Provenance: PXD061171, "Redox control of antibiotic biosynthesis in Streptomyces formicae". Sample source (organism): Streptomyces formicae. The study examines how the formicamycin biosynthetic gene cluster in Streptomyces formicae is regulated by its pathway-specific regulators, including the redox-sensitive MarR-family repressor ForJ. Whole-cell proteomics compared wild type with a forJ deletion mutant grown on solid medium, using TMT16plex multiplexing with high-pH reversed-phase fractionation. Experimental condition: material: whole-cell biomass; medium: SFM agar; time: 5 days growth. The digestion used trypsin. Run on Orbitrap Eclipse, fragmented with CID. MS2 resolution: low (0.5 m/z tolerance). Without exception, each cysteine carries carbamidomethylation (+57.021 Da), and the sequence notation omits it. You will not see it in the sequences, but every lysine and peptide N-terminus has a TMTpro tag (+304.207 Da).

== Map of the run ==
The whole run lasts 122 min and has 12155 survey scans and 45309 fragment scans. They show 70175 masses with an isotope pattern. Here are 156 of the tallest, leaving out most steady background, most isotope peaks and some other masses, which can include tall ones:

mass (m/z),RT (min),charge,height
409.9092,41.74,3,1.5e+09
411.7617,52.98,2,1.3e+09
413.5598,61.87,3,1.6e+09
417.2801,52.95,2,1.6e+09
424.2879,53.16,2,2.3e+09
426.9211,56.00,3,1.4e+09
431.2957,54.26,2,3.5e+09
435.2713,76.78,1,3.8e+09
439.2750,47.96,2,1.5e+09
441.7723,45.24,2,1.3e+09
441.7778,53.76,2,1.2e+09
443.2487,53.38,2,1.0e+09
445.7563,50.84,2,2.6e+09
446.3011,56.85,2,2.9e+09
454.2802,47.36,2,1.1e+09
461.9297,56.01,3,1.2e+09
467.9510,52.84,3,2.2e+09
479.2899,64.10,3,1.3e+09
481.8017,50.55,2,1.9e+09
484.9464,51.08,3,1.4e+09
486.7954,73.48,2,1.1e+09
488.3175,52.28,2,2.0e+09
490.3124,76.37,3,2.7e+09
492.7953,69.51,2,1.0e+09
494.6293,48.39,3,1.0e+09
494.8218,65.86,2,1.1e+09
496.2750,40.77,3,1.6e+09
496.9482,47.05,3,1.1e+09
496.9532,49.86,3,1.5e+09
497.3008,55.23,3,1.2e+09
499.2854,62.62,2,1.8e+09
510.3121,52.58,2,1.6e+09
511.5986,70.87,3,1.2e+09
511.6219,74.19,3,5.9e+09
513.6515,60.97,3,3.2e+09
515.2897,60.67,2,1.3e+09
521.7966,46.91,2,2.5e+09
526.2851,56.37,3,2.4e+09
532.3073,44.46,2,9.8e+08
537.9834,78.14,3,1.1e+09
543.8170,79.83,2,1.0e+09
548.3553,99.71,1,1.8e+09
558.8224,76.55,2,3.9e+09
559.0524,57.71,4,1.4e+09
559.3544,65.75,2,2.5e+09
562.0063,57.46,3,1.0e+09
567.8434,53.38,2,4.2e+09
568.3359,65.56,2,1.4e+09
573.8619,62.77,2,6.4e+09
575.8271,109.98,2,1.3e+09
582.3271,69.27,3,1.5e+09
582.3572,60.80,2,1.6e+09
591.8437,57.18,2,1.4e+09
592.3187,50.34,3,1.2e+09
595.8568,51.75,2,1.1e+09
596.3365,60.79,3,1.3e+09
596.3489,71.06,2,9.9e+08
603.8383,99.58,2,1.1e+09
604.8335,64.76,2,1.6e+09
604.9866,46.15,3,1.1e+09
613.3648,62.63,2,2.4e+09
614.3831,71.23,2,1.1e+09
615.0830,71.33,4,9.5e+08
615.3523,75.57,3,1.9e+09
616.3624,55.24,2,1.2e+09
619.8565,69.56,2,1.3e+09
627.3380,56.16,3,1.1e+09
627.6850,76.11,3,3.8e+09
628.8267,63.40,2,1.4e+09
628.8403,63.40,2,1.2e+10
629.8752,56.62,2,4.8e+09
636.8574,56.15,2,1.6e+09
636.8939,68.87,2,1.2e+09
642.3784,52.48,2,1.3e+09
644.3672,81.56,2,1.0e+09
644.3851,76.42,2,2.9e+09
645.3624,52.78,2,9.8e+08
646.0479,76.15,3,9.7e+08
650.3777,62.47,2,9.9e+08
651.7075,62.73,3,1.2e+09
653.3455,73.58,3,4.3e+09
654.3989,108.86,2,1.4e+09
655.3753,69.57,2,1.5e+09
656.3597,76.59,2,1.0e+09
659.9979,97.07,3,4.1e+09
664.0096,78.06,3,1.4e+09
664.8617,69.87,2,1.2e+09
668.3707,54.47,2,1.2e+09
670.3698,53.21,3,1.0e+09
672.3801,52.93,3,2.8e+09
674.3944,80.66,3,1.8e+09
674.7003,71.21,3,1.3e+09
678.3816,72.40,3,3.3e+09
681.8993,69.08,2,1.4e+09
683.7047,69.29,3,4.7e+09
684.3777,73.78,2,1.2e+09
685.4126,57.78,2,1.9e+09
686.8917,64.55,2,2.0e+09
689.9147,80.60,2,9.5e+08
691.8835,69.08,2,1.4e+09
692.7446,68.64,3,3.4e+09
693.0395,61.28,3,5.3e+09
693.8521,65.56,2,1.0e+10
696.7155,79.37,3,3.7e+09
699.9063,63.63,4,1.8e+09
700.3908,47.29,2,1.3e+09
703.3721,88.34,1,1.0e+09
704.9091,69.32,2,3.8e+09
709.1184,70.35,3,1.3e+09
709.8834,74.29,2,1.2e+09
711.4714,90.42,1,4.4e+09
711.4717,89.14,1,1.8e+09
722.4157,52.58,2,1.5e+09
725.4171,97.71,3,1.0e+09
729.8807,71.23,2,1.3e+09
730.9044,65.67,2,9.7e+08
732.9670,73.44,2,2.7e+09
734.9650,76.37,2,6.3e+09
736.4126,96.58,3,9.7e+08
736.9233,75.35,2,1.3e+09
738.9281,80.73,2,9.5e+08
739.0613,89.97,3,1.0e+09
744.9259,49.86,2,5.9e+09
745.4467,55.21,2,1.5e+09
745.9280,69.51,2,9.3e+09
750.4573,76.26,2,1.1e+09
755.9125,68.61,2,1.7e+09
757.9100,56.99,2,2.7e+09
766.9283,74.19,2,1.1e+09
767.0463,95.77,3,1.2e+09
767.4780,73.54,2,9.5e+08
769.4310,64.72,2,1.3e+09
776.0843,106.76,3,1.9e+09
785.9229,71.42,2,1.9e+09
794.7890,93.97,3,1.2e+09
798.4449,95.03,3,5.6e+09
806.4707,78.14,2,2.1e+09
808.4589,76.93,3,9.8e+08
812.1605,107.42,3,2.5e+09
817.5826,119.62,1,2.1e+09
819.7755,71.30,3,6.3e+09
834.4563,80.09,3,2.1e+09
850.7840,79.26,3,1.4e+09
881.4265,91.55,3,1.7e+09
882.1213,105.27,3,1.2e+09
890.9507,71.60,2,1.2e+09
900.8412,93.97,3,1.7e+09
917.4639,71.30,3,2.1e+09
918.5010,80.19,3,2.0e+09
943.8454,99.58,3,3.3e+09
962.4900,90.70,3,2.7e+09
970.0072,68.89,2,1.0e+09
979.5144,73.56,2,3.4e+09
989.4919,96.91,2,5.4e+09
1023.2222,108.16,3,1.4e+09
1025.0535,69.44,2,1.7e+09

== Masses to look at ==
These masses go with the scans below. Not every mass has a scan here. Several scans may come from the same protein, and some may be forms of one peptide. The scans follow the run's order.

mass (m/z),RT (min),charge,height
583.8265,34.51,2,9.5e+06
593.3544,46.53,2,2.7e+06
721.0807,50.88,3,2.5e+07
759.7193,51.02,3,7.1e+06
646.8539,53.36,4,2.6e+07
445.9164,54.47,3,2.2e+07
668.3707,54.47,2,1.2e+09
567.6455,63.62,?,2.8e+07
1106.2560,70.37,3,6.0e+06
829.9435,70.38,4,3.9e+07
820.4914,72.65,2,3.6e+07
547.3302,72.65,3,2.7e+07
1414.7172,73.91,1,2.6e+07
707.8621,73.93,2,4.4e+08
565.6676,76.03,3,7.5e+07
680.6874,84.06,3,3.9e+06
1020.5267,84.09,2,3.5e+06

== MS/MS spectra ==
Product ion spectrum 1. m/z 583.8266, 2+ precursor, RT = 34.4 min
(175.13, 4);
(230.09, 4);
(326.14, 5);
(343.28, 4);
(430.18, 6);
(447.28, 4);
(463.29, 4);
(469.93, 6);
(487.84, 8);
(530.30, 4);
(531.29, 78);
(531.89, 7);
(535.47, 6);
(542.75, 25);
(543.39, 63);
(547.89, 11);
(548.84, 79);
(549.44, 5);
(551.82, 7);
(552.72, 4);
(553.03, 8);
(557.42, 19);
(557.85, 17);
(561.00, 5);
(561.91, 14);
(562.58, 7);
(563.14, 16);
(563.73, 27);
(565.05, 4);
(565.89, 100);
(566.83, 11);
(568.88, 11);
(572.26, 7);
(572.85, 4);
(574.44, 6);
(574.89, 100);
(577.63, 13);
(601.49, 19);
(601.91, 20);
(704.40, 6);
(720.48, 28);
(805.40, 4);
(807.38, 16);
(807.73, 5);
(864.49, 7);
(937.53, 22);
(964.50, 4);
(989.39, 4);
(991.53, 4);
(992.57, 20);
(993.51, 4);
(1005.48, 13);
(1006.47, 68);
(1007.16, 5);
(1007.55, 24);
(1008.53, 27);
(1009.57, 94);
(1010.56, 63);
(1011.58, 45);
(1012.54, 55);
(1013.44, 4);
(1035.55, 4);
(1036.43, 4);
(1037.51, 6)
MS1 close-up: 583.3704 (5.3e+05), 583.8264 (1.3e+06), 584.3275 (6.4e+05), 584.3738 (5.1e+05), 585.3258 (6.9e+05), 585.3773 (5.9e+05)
Peptide candidates: {"GTSGLSGQR": "very high"}
From: Multimodular transpeptidase-transglycosylase (KY5_3031, A0A291Q8L8)
Explained peaks: y1 (175.13) | y4 (447.28) | y7 (704.40) | y8 (805.40) | b2 (463.29) | b5 (720.48) | b6 (807.38) | b7 (864.49) | b8 (992.57) | y3-NH3 (343.28) | y4-NH3 (430.18) | precursor-H2O²⁺ (574.89) | b8 isotope (993.51)

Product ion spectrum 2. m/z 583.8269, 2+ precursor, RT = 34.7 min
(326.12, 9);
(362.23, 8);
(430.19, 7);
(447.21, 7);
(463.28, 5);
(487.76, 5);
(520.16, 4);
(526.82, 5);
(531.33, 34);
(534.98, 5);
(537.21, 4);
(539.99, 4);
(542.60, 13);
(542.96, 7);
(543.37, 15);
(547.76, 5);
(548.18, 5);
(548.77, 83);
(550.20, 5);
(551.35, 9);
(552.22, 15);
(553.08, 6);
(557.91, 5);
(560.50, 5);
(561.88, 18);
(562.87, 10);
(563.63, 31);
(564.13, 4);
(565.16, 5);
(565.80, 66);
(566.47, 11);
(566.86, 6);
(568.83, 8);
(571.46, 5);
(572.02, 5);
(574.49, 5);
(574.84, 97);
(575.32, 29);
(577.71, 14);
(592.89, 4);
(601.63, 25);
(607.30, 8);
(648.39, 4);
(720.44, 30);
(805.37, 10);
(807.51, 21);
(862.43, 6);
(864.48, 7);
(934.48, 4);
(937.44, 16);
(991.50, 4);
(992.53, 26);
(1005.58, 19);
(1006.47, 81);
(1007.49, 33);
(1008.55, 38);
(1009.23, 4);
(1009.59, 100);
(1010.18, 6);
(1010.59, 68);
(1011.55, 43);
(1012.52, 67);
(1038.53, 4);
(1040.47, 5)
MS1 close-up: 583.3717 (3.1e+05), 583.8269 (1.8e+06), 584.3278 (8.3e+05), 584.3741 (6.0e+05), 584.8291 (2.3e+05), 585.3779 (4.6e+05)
The same precursor as scan 1 and at about the same time. The peaks in common include that scan's b2, b5, b6, b7, b8, y4 and y8.
Peptide candidates: {"GTSGLSGQR": "very high"}
From: Multimodular transpeptidase-transglycosylase (KY5_3031, A0A291Q8L8)
Explained peaks: y4 (447.21) | y8 (805.37) | b1 (362.23) | b2 (463.28) | b3 (550.20) | b4 (607.30) | b5 (720.44) | b6 (807.51) | b7 (864.48) | b8 (992.53) | y4-NH3 (430.19) | y5-NH3 (543.37) | precursor-H2O²⁺ (574.84)

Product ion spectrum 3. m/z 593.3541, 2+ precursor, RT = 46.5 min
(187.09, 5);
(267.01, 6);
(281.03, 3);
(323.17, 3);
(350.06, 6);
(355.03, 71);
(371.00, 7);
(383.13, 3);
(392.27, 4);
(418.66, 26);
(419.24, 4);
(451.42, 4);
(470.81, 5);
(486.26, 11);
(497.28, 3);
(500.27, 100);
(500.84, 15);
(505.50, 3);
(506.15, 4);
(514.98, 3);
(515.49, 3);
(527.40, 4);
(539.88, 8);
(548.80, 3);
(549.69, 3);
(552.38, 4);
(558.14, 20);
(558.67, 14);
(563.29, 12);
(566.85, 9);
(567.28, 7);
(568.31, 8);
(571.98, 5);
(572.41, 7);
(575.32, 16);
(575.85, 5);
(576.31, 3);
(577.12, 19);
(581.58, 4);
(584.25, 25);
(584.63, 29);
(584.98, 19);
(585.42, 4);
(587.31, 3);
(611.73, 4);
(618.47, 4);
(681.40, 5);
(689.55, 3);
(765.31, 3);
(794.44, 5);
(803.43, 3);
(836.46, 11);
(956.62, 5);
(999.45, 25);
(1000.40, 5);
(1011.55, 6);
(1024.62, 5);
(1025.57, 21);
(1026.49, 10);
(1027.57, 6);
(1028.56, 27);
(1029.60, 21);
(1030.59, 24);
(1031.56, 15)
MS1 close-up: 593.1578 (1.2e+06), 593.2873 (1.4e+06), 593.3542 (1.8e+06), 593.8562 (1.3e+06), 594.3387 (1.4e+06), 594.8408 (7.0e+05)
Peptide candidates: {"SLLAGGHAR": "high"}
From: 3-methylmercaptopropionyl-CoA ligase (DmdB) (KY5_3951c, A0A291QB85)
Explained peaks: y3 (383.13) | y5 (497.28) | y6 (568.31) | y7 (681.40) | y8 (794.44) | b1 (392.27) | b2 (505.50) | b3 (618.47) | b4 (689.55) | b6 (803.43) | b8 (1011.55) | precursor-H2O²⁺ (584.63)

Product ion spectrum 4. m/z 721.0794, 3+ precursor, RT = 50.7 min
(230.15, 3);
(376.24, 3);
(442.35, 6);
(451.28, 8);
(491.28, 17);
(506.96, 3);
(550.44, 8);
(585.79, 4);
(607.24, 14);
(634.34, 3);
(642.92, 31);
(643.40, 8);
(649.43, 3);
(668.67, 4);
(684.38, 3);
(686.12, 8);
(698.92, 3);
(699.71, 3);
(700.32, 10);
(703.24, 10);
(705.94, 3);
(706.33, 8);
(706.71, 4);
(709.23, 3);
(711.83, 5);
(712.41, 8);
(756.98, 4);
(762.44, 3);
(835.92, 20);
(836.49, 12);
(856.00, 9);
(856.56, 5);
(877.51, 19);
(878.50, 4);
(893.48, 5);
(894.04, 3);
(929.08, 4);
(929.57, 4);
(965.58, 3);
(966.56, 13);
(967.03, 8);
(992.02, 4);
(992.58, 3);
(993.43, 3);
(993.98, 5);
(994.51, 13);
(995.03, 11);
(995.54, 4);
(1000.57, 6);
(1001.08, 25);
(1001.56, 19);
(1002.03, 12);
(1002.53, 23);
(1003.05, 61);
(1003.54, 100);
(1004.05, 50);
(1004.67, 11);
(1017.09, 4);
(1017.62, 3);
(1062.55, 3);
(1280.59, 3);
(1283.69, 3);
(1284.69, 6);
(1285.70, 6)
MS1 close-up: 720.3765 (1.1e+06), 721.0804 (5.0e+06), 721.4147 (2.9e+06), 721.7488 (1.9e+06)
Peptide candidates: {"ADGTLDNASEKK": "very high"}
From: Cytochrome (KY5_6931, A0A291QJP6)
Explained peaks: y1 (451.28) | y2²⁺ (442.35) | y3²⁺ (506.96) | y4²⁺ (550.44) | y6 (1284.69) | y6²⁺ (642.92) | y7²⁺ (700.32) | y8²⁺ (756.98) | y10²⁺ (835.92) | y11²⁺ (893.48) | b1 (376.24) | b2 (491.28) | b4 (649.43) | b5 (762.44) | b6 (877.51) | b8 (1062.55) | b11²⁺ (856.00) | y3-H2O (994.51) | b6 isotope (878.50) | y6 isotope (1285.70)

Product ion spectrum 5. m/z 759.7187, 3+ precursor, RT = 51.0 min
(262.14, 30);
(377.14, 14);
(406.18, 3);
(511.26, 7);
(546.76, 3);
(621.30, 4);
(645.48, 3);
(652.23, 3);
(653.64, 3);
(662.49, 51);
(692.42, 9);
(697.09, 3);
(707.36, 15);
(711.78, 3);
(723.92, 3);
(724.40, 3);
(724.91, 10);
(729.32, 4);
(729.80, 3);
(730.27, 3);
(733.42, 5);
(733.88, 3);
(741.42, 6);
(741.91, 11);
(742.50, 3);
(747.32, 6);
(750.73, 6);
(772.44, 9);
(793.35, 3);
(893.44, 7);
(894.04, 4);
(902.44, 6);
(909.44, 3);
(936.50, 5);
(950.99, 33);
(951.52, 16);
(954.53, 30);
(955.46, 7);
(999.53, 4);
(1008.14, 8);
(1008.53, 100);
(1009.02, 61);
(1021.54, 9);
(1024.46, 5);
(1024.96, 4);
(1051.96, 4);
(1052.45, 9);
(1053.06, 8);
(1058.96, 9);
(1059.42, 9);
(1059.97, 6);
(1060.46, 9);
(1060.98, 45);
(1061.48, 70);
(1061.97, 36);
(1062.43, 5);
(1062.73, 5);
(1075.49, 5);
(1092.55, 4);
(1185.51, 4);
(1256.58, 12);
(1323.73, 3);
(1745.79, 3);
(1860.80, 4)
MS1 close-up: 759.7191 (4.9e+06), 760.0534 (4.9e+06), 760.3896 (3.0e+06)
Peptide candidates: {"TSGAAFDCAAPKN(deam)DSR": "very high"}
From: Cytochrome (KY5_6931, A0A291QJP6)
Explained peaks: y2 (262.14) | y3 (377.14) | y6 (1021.54) | y6²⁺ (511.26) | y7 (1092.55) | y7²⁺ (546.76) | y9 (1323.73) | y9²⁺ (662.49) | y11²⁺ (793.35) | b1 (406.18) | b4 (621.30) | b5 (692.42) | b7 (954.53) | b9 (1185.51) | b10 (1256.58) | b13²⁺ (950.99) | b14²⁺ (1008.53) | b15²⁺ (1052.45) | y7-NH3 (1075.49) | b14-H2O²⁺ (999.53) | b7 isotope (955.46)

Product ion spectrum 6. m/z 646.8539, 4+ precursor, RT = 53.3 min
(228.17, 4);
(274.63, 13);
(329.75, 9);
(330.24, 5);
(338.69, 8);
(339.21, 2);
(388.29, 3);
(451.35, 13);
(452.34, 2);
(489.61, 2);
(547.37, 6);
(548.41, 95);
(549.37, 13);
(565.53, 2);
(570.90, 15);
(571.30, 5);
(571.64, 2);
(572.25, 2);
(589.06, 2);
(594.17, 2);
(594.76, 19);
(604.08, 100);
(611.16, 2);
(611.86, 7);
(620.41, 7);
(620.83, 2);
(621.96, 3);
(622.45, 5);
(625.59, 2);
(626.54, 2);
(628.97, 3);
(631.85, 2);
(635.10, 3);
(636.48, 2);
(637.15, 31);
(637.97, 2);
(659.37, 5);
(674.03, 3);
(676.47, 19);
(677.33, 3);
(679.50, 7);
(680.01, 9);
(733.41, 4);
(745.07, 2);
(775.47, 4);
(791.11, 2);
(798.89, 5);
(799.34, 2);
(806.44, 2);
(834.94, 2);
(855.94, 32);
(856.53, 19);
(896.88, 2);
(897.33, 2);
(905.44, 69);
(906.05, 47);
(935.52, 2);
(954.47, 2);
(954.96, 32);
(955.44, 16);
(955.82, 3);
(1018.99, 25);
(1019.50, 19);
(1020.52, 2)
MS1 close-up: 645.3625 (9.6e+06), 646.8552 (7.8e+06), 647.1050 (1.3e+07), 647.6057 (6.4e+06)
Peptide candidates: {"GANGQ(deam)PALTTHDQNVVQPK": "moderate", "GAN(deam)GQPALTTHDQNVVQPK": "very low"}
Positional isomers that this scan does not fully resolve.
From: Cytochrome (KY5_6931, A0A291QJP6)
Explained peaks for the leading candidate: y1 (451.35) | y2 (548.41) | y3 (676.47) | y4 (775.47) | y4²⁺ (388.29) | b3 (547.37) | b5 (733.41) | b13²⁺ (798.89) | b14²⁺ (855.94) | b15²⁺ (905.44) | b16²⁺ (954.96) | b17²⁺ (1018.99) | y2²⁺ or b3²⁺ (274.63) | y1 isotope (452.34) | y2 isotope (549.37)

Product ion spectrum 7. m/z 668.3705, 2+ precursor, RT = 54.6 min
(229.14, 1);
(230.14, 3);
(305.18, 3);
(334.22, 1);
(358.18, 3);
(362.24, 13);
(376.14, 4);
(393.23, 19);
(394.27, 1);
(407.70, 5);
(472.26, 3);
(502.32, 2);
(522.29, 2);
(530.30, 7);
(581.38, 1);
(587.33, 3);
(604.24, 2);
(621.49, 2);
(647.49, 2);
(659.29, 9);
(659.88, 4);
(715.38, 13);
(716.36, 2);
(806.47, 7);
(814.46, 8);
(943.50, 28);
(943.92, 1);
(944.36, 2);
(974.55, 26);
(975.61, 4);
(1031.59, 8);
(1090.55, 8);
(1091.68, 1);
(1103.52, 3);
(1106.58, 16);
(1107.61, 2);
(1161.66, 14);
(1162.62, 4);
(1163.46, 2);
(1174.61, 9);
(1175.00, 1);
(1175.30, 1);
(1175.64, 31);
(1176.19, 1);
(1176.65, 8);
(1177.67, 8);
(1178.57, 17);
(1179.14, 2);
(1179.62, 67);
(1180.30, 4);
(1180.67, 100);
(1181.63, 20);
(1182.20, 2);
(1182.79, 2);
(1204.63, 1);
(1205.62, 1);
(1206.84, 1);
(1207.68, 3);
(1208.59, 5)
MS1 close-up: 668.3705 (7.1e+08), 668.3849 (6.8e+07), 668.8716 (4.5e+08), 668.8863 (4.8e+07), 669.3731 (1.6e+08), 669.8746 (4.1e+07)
Peptide candidates: {"GPAGQVEFAR": "very high"}
From: Cytochrome (KY5_6931, A0A291QJP6)
Explained peaks: y3 (393.23) | y4 (522.29) | y7 (806.47) | y9 (974.55) | b1 (362.24) | b3 (530.30) | b4 (587.33) | b5 (715.38) | b6 (814.46) | b7 (943.50) | b8 (1090.55) | b9 (1161.66) | y3-NH3 (376.14) | y5-NH3 (604.24) | a1 (334.22) | a3 (502.32) | precursor-H2O²⁺ (659.29) | y3 isotope (394.27) | b5 isotope (716.36) | y9 isotope (975.61) | b8 isotope (1091.68) | b9 isotope (1162.62)

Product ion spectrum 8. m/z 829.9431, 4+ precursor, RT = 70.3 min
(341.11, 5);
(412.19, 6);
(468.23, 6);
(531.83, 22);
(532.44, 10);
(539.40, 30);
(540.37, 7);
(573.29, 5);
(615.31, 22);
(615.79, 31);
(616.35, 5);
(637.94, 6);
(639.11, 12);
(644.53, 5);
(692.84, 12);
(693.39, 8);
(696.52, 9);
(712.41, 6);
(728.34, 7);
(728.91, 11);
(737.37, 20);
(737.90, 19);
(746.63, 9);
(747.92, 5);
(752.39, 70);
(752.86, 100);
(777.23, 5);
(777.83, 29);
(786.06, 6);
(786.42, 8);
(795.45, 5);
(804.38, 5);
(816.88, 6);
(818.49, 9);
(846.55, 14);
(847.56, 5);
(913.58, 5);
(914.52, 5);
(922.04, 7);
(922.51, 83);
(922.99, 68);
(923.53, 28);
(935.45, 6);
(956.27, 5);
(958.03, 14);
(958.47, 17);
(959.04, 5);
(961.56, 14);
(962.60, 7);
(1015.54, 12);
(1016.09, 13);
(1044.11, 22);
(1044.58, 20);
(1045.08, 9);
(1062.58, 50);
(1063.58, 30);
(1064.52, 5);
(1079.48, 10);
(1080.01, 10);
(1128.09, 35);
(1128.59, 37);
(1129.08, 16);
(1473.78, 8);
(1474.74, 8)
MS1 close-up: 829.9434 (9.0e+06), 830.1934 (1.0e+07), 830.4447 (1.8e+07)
Peptide candidates: {"YAPPLDTPAGDAPENGTAEDFKK": "very high"}
From: Cytochrome (KY5_6931, A0A291QJP6)
Explained peaks: y5²⁺ (637.94) | y11²⁺ (922.51) | y12²⁺ (958.47) | y12³⁺ (639.11) | y13²⁺ (1015.54) | y14²⁺ (1044.11) | y14³⁺ (696.52) | y15²⁺ (1079.48) | y16²⁺ (1128.59) | b1 (468.23) | b2 (539.40) | b5 (846.55) | b6 (961.56) | b7 (1062.58) | b7²⁺ (531.83) | b12 (1473.78) | b12²⁺ (737.37) | y11-H2O²⁺ (913.58) | b11-H2O²⁺ (692.84) | b12-H2O²⁺ (728.34) | y11³⁺ or b9²⁺ (615.79) | y16³⁺ or y8²⁺ (752.39) | a5 or y18-H2O³⁺ (818.49) | b2 isotope (540.37) | b5 isotope (847.56) | b6 isotope (962.60) | b7 isotope (1063.58) | b12 isotope (1474.74)

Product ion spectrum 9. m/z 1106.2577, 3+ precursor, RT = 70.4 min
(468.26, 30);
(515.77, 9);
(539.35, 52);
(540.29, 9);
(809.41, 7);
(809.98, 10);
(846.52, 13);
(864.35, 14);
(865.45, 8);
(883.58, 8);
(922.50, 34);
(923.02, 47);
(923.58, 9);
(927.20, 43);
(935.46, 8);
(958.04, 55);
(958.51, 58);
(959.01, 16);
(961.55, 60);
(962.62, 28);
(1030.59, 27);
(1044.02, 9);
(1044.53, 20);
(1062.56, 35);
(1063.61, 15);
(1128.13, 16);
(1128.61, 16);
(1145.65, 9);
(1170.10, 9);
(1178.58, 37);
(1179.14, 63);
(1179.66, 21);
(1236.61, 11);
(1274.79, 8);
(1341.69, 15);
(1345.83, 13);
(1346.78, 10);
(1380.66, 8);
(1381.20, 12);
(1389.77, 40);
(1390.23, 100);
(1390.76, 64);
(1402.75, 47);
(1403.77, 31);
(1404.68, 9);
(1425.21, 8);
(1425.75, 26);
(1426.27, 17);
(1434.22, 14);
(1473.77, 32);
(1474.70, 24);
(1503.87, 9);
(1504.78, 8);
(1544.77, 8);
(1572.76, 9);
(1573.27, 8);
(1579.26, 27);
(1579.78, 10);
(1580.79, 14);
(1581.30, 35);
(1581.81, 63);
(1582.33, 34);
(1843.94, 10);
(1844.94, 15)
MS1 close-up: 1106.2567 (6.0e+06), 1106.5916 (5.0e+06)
The same neutral mass as scan 8, in a different charge state and at about the same time. Shared peaks include that scan's b5, b6, b7, b12, y11²⁺, y12²⁺, y14²⁺ and y16²⁺.
Peptide candidates: {"YAPPLDTPAGDAPENGTAEDFKK": "very high"}
From: Cytochrome (KY5_6931, A0A291QJP6)
Explained peaks: y2 (883.58) | y3 (1030.59) | y3²⁺ (515.77) | y4 (1145.65) | y5 (1274.79) | y6 (1345.83) | y8 (1503.87) | y9²⁺ (809.41) | y11 (1843.94) | y11²⁺ (922.50) | y12²⁺ (958.51) | y14²⁺ (1044.02) | y16²⁺ (1128.13) | y17²⁺ (1178.58) | y18²⁺ (1236.61) | y20²⁺ (1341.69) | y21²⁺ (1389.77) | b1 (468.26) | b2 (539.35) | b5 (846.52) | b6 (961.55) | b7 (1062.56) | b11 (1402.75) | b12 (1473.77) | b22²⁺ (1434.22) | y21-H2O²⁺ (1380.66) | b16-H2O²⁺ or y21³⁺ (927.20) | y17-NH3²⁺ or y17-H2O²⁺ (1170.10) | b2 isotope (540.29) | b6 isotope (962.62) | b7 isotope (1063.61) | y6 isotope (1346.78) | b11 isotope (1403.77) | b12 isotope (1474.70) | y8 isotope (1504.78)

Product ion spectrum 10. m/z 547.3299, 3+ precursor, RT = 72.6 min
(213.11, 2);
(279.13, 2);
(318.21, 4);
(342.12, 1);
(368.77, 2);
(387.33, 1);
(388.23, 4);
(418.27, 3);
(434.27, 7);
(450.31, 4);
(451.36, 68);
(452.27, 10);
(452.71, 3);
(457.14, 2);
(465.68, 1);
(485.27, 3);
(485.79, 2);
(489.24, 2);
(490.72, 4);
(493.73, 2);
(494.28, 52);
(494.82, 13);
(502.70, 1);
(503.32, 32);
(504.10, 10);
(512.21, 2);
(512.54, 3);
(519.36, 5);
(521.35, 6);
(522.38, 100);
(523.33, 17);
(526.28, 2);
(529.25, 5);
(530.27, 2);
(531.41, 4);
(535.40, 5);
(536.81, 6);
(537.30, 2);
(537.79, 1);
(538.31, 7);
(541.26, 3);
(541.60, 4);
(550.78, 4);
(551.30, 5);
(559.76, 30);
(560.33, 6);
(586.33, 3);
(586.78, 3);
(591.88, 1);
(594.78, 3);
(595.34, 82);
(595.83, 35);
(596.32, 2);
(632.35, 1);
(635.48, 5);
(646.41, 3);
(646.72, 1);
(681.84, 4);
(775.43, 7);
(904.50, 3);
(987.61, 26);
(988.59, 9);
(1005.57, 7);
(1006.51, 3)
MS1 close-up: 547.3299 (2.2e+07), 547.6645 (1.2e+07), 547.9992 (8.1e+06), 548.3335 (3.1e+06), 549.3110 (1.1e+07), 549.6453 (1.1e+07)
Peptide candidates: {"IIDEETLAK": "very high"}
From: Multimodular transpeptidase-transglycosylase (KY5_3031, A0A291Q8L8)
Explained peaks: y1 (451.36) | y2 (522.38) | y3 (635.48) | y3²⁺ (318.21) | y4²⁺ (368.77) | b1 (418.27) | b2 (531.41) | b3 (646.41) | b4 (775.43) | b4²⁺ (388.23) | b5 (904.50) | b6 (1005.57) | b7²⁺ (559.76) | b8²⁺ (595.34) | y1-NH3 (434.27) | b6-H2O (987.61) | b6-H2O²⁺ (494.28) | b8-H2O²⁺ (586.33) | b6²⁺ or a2 (503.32) | y1 isotope (452.27) | y2 isotope (523.33) | b6-H2O isotope (988.59) | b6 isotope (1006.51)

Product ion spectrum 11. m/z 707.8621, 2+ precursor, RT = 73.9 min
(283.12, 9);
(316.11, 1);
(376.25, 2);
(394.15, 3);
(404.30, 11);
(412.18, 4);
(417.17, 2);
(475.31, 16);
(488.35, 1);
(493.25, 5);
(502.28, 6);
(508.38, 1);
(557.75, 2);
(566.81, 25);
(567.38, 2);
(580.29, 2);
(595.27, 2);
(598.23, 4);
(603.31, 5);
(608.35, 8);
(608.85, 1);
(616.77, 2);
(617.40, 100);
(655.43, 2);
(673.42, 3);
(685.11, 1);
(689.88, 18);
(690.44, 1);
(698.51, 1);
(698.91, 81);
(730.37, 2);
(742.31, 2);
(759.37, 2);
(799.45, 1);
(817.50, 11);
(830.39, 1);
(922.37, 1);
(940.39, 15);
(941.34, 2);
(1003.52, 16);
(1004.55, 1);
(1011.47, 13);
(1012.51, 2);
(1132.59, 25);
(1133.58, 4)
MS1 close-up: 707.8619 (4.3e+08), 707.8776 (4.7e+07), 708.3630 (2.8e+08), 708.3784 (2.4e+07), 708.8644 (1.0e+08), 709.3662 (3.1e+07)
Peptide candidates: {"VAPTGSWETY": "very high"}
From: Cytochrome (KY5_6931, A0A291QJP6)
Explained peaks: y2 (283.12) | y3 (412.18) | y4 (598.23) | y8 (940.39) | y9 (1011.47) | b1 (404.30) | b2 (475.31) | b4 (673.42) | b6 (817.50) | b7 (1003.52) | b8 (1132.59) | y3-H2O (394.15) | b4-H2O (655.43) | a1 (376.25) | precursor-H2O²⁺ (698.91) | y8 isotope (941.34) | b7 isotope (1004.55) | y9 isotope (1012.51) | b8 isotope (1133.58)

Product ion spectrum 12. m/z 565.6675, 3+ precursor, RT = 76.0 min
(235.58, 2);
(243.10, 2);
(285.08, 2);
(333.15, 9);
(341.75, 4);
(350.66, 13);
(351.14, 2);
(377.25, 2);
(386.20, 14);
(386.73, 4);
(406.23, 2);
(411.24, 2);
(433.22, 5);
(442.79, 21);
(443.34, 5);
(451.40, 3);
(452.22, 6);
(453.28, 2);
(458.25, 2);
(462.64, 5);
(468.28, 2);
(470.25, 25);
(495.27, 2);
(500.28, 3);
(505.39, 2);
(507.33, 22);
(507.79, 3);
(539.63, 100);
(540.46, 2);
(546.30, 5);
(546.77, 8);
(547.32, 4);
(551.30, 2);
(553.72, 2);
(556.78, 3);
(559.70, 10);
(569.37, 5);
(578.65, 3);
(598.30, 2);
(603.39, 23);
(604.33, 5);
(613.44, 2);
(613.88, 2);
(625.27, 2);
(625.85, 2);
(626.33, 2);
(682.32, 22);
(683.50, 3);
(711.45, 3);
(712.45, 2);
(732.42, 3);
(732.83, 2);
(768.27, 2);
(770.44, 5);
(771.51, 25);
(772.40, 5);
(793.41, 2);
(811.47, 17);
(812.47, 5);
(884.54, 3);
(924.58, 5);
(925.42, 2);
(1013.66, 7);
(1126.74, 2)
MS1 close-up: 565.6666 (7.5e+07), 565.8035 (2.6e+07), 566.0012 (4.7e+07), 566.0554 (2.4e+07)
Peptide candidates: {"GALGPALELVHTGR": "very high"}
From: Putative ROK-family transcriptional regulator (KY5_0858c, A0A291Q308)
Explained peaks: y3 (333.15) | y4 (470.25) | y5 (569.37) | y6²⁺ (341.75) | y7 (811.47) | y8 (924.58) | y10²⁺ (546.77) | b2 (433.22) | b3 (546.30) | b4 (603.39) | b5²⁺ (350.66) | b6 (771.51) | b6²⁺ (386.20) | b7 (884.54) | b7²⁺ (442.79) | b8 (1013.66) | b8²⁺ (507.33) | b9 (1126.74) | b12²⁺ (732.42) | y4-H2O (452.22) | y5-H2O (551.30) | y6 or b11²⁺ (682.32) | precursor-H2O³⁺ (559.70) | y4-H2O isotope (453.28) | b4 isotope (604.33) | b6 isotope (772.40) | y7 isotope (812.47) | y8 isotope (925.42)

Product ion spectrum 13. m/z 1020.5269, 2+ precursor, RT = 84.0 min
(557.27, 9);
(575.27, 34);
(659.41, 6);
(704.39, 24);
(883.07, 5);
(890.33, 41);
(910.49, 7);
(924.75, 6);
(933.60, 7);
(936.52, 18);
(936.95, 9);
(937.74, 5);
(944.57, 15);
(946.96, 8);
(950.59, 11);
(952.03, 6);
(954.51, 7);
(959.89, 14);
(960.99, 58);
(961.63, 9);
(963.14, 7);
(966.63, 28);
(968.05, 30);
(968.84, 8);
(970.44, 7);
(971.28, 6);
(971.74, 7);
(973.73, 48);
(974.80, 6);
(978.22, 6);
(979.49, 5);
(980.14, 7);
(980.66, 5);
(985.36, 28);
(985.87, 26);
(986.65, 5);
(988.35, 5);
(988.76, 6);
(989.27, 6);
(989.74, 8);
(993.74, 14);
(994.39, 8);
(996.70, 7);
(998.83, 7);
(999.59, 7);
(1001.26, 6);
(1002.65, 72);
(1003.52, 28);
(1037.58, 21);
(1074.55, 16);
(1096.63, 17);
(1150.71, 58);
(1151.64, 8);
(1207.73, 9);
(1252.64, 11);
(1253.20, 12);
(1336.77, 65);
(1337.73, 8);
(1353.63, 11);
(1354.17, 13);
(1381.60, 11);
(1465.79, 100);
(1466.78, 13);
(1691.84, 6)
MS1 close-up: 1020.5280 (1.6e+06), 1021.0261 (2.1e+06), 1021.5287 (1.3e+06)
Peptide candidates: {"AGLLSGYALGEEPEQTT": "very high"}
From: TraB protein (KY5_2571, A0A291Q7A6)
Explained peaks: y5 (575.27) | y6 (704.39) | y8 (890.33) | y9 (1003.52) | y10 (1074.55) | y13 (1381.60) | b4 (659.41) | b7 (966.63) | b8 (1037.58) | b9 (1150.71) | b10 (1207.73) | b11 (1336.77) | b12 (1465.79) | b14 (1691.84) | y5-H2O (557.27) | b9 isotope (1151.64) | b11 isotope (1337.73) | b12 isotope (1466.78)

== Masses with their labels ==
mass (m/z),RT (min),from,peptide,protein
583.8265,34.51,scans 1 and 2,GTSGLSGQR,Multimodular transpeptidase-transglycosylase (A0A291Q8L8)
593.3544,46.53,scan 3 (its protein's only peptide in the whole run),SLLAGGHAR,3-methylmercaptopropionyl-CoA ligase (DmdB) (A0A291QB85) (rests on one peptide)
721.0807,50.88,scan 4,ADGTLDNASEKK,Cytochrome (A0A291QJP6)
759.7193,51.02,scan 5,TSGAAFDCAAPKN(deam)DSR,Cytochrome (A0A291QJP6)
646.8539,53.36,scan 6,GANGQ(deam)PALTTHDQNVVQPK (site uncertain),Cytochrome (A0A291QJP6)
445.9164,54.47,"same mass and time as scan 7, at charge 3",GPAGQVEFAR,Cytochrome (A0A291QJP6)
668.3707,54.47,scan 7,GPAGQVEFAR,Cytochrome (A0A291QJP6)
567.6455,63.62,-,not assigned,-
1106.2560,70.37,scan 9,YAPPLDTPAGDAPENGTAEDFKK,Cytochrome (A0A291QJP6)
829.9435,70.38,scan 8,YAPPLDTPAGDAPENGTAEDFKK,Cytochrome (A0A291QJP6)
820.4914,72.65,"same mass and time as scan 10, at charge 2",IIDEETLAK,Multimodular transpeptidase-transglycosylase (A0A291Q8L8)
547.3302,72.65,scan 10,IIDEETLAK,Multimodular transpeptidase-transglycosylase (A0A291Q8L8)
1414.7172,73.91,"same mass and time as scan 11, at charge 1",VAPTGSWETY,Cytochrome (A0A291QJP6)
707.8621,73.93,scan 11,VAPTGSWETY,Cytochrome (A0A291QJP6)
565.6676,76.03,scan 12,GALGPALELVHTGR,Putative ROK-family transcriptional regulator (A0A291Q308)
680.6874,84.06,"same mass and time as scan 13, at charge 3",AGLLSGYALGEEPEQTT,TraB protein (A0A291Q7A6)
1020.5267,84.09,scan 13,AGLLSGYALGEEPEQTT,TraB protein (A0A291Q7A6)

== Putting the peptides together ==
- Scans 1, 2 and 10: 2 peptides of Multimodular transpeptidase-transglycosylase (KY5_3031, A0A291Q8L8). These scans cover residues 314-322 and 338-346 of its 824 residues.
- Scans 4, 5, 6, 7, 8, 9 and 11: 6 peptides of Cytochrome (KY5_6931, A0A291QJP6). These scans cover residues 130-152, 166-177, 315-324, 352-367, 675-693 and 772-781 of its 821 residues.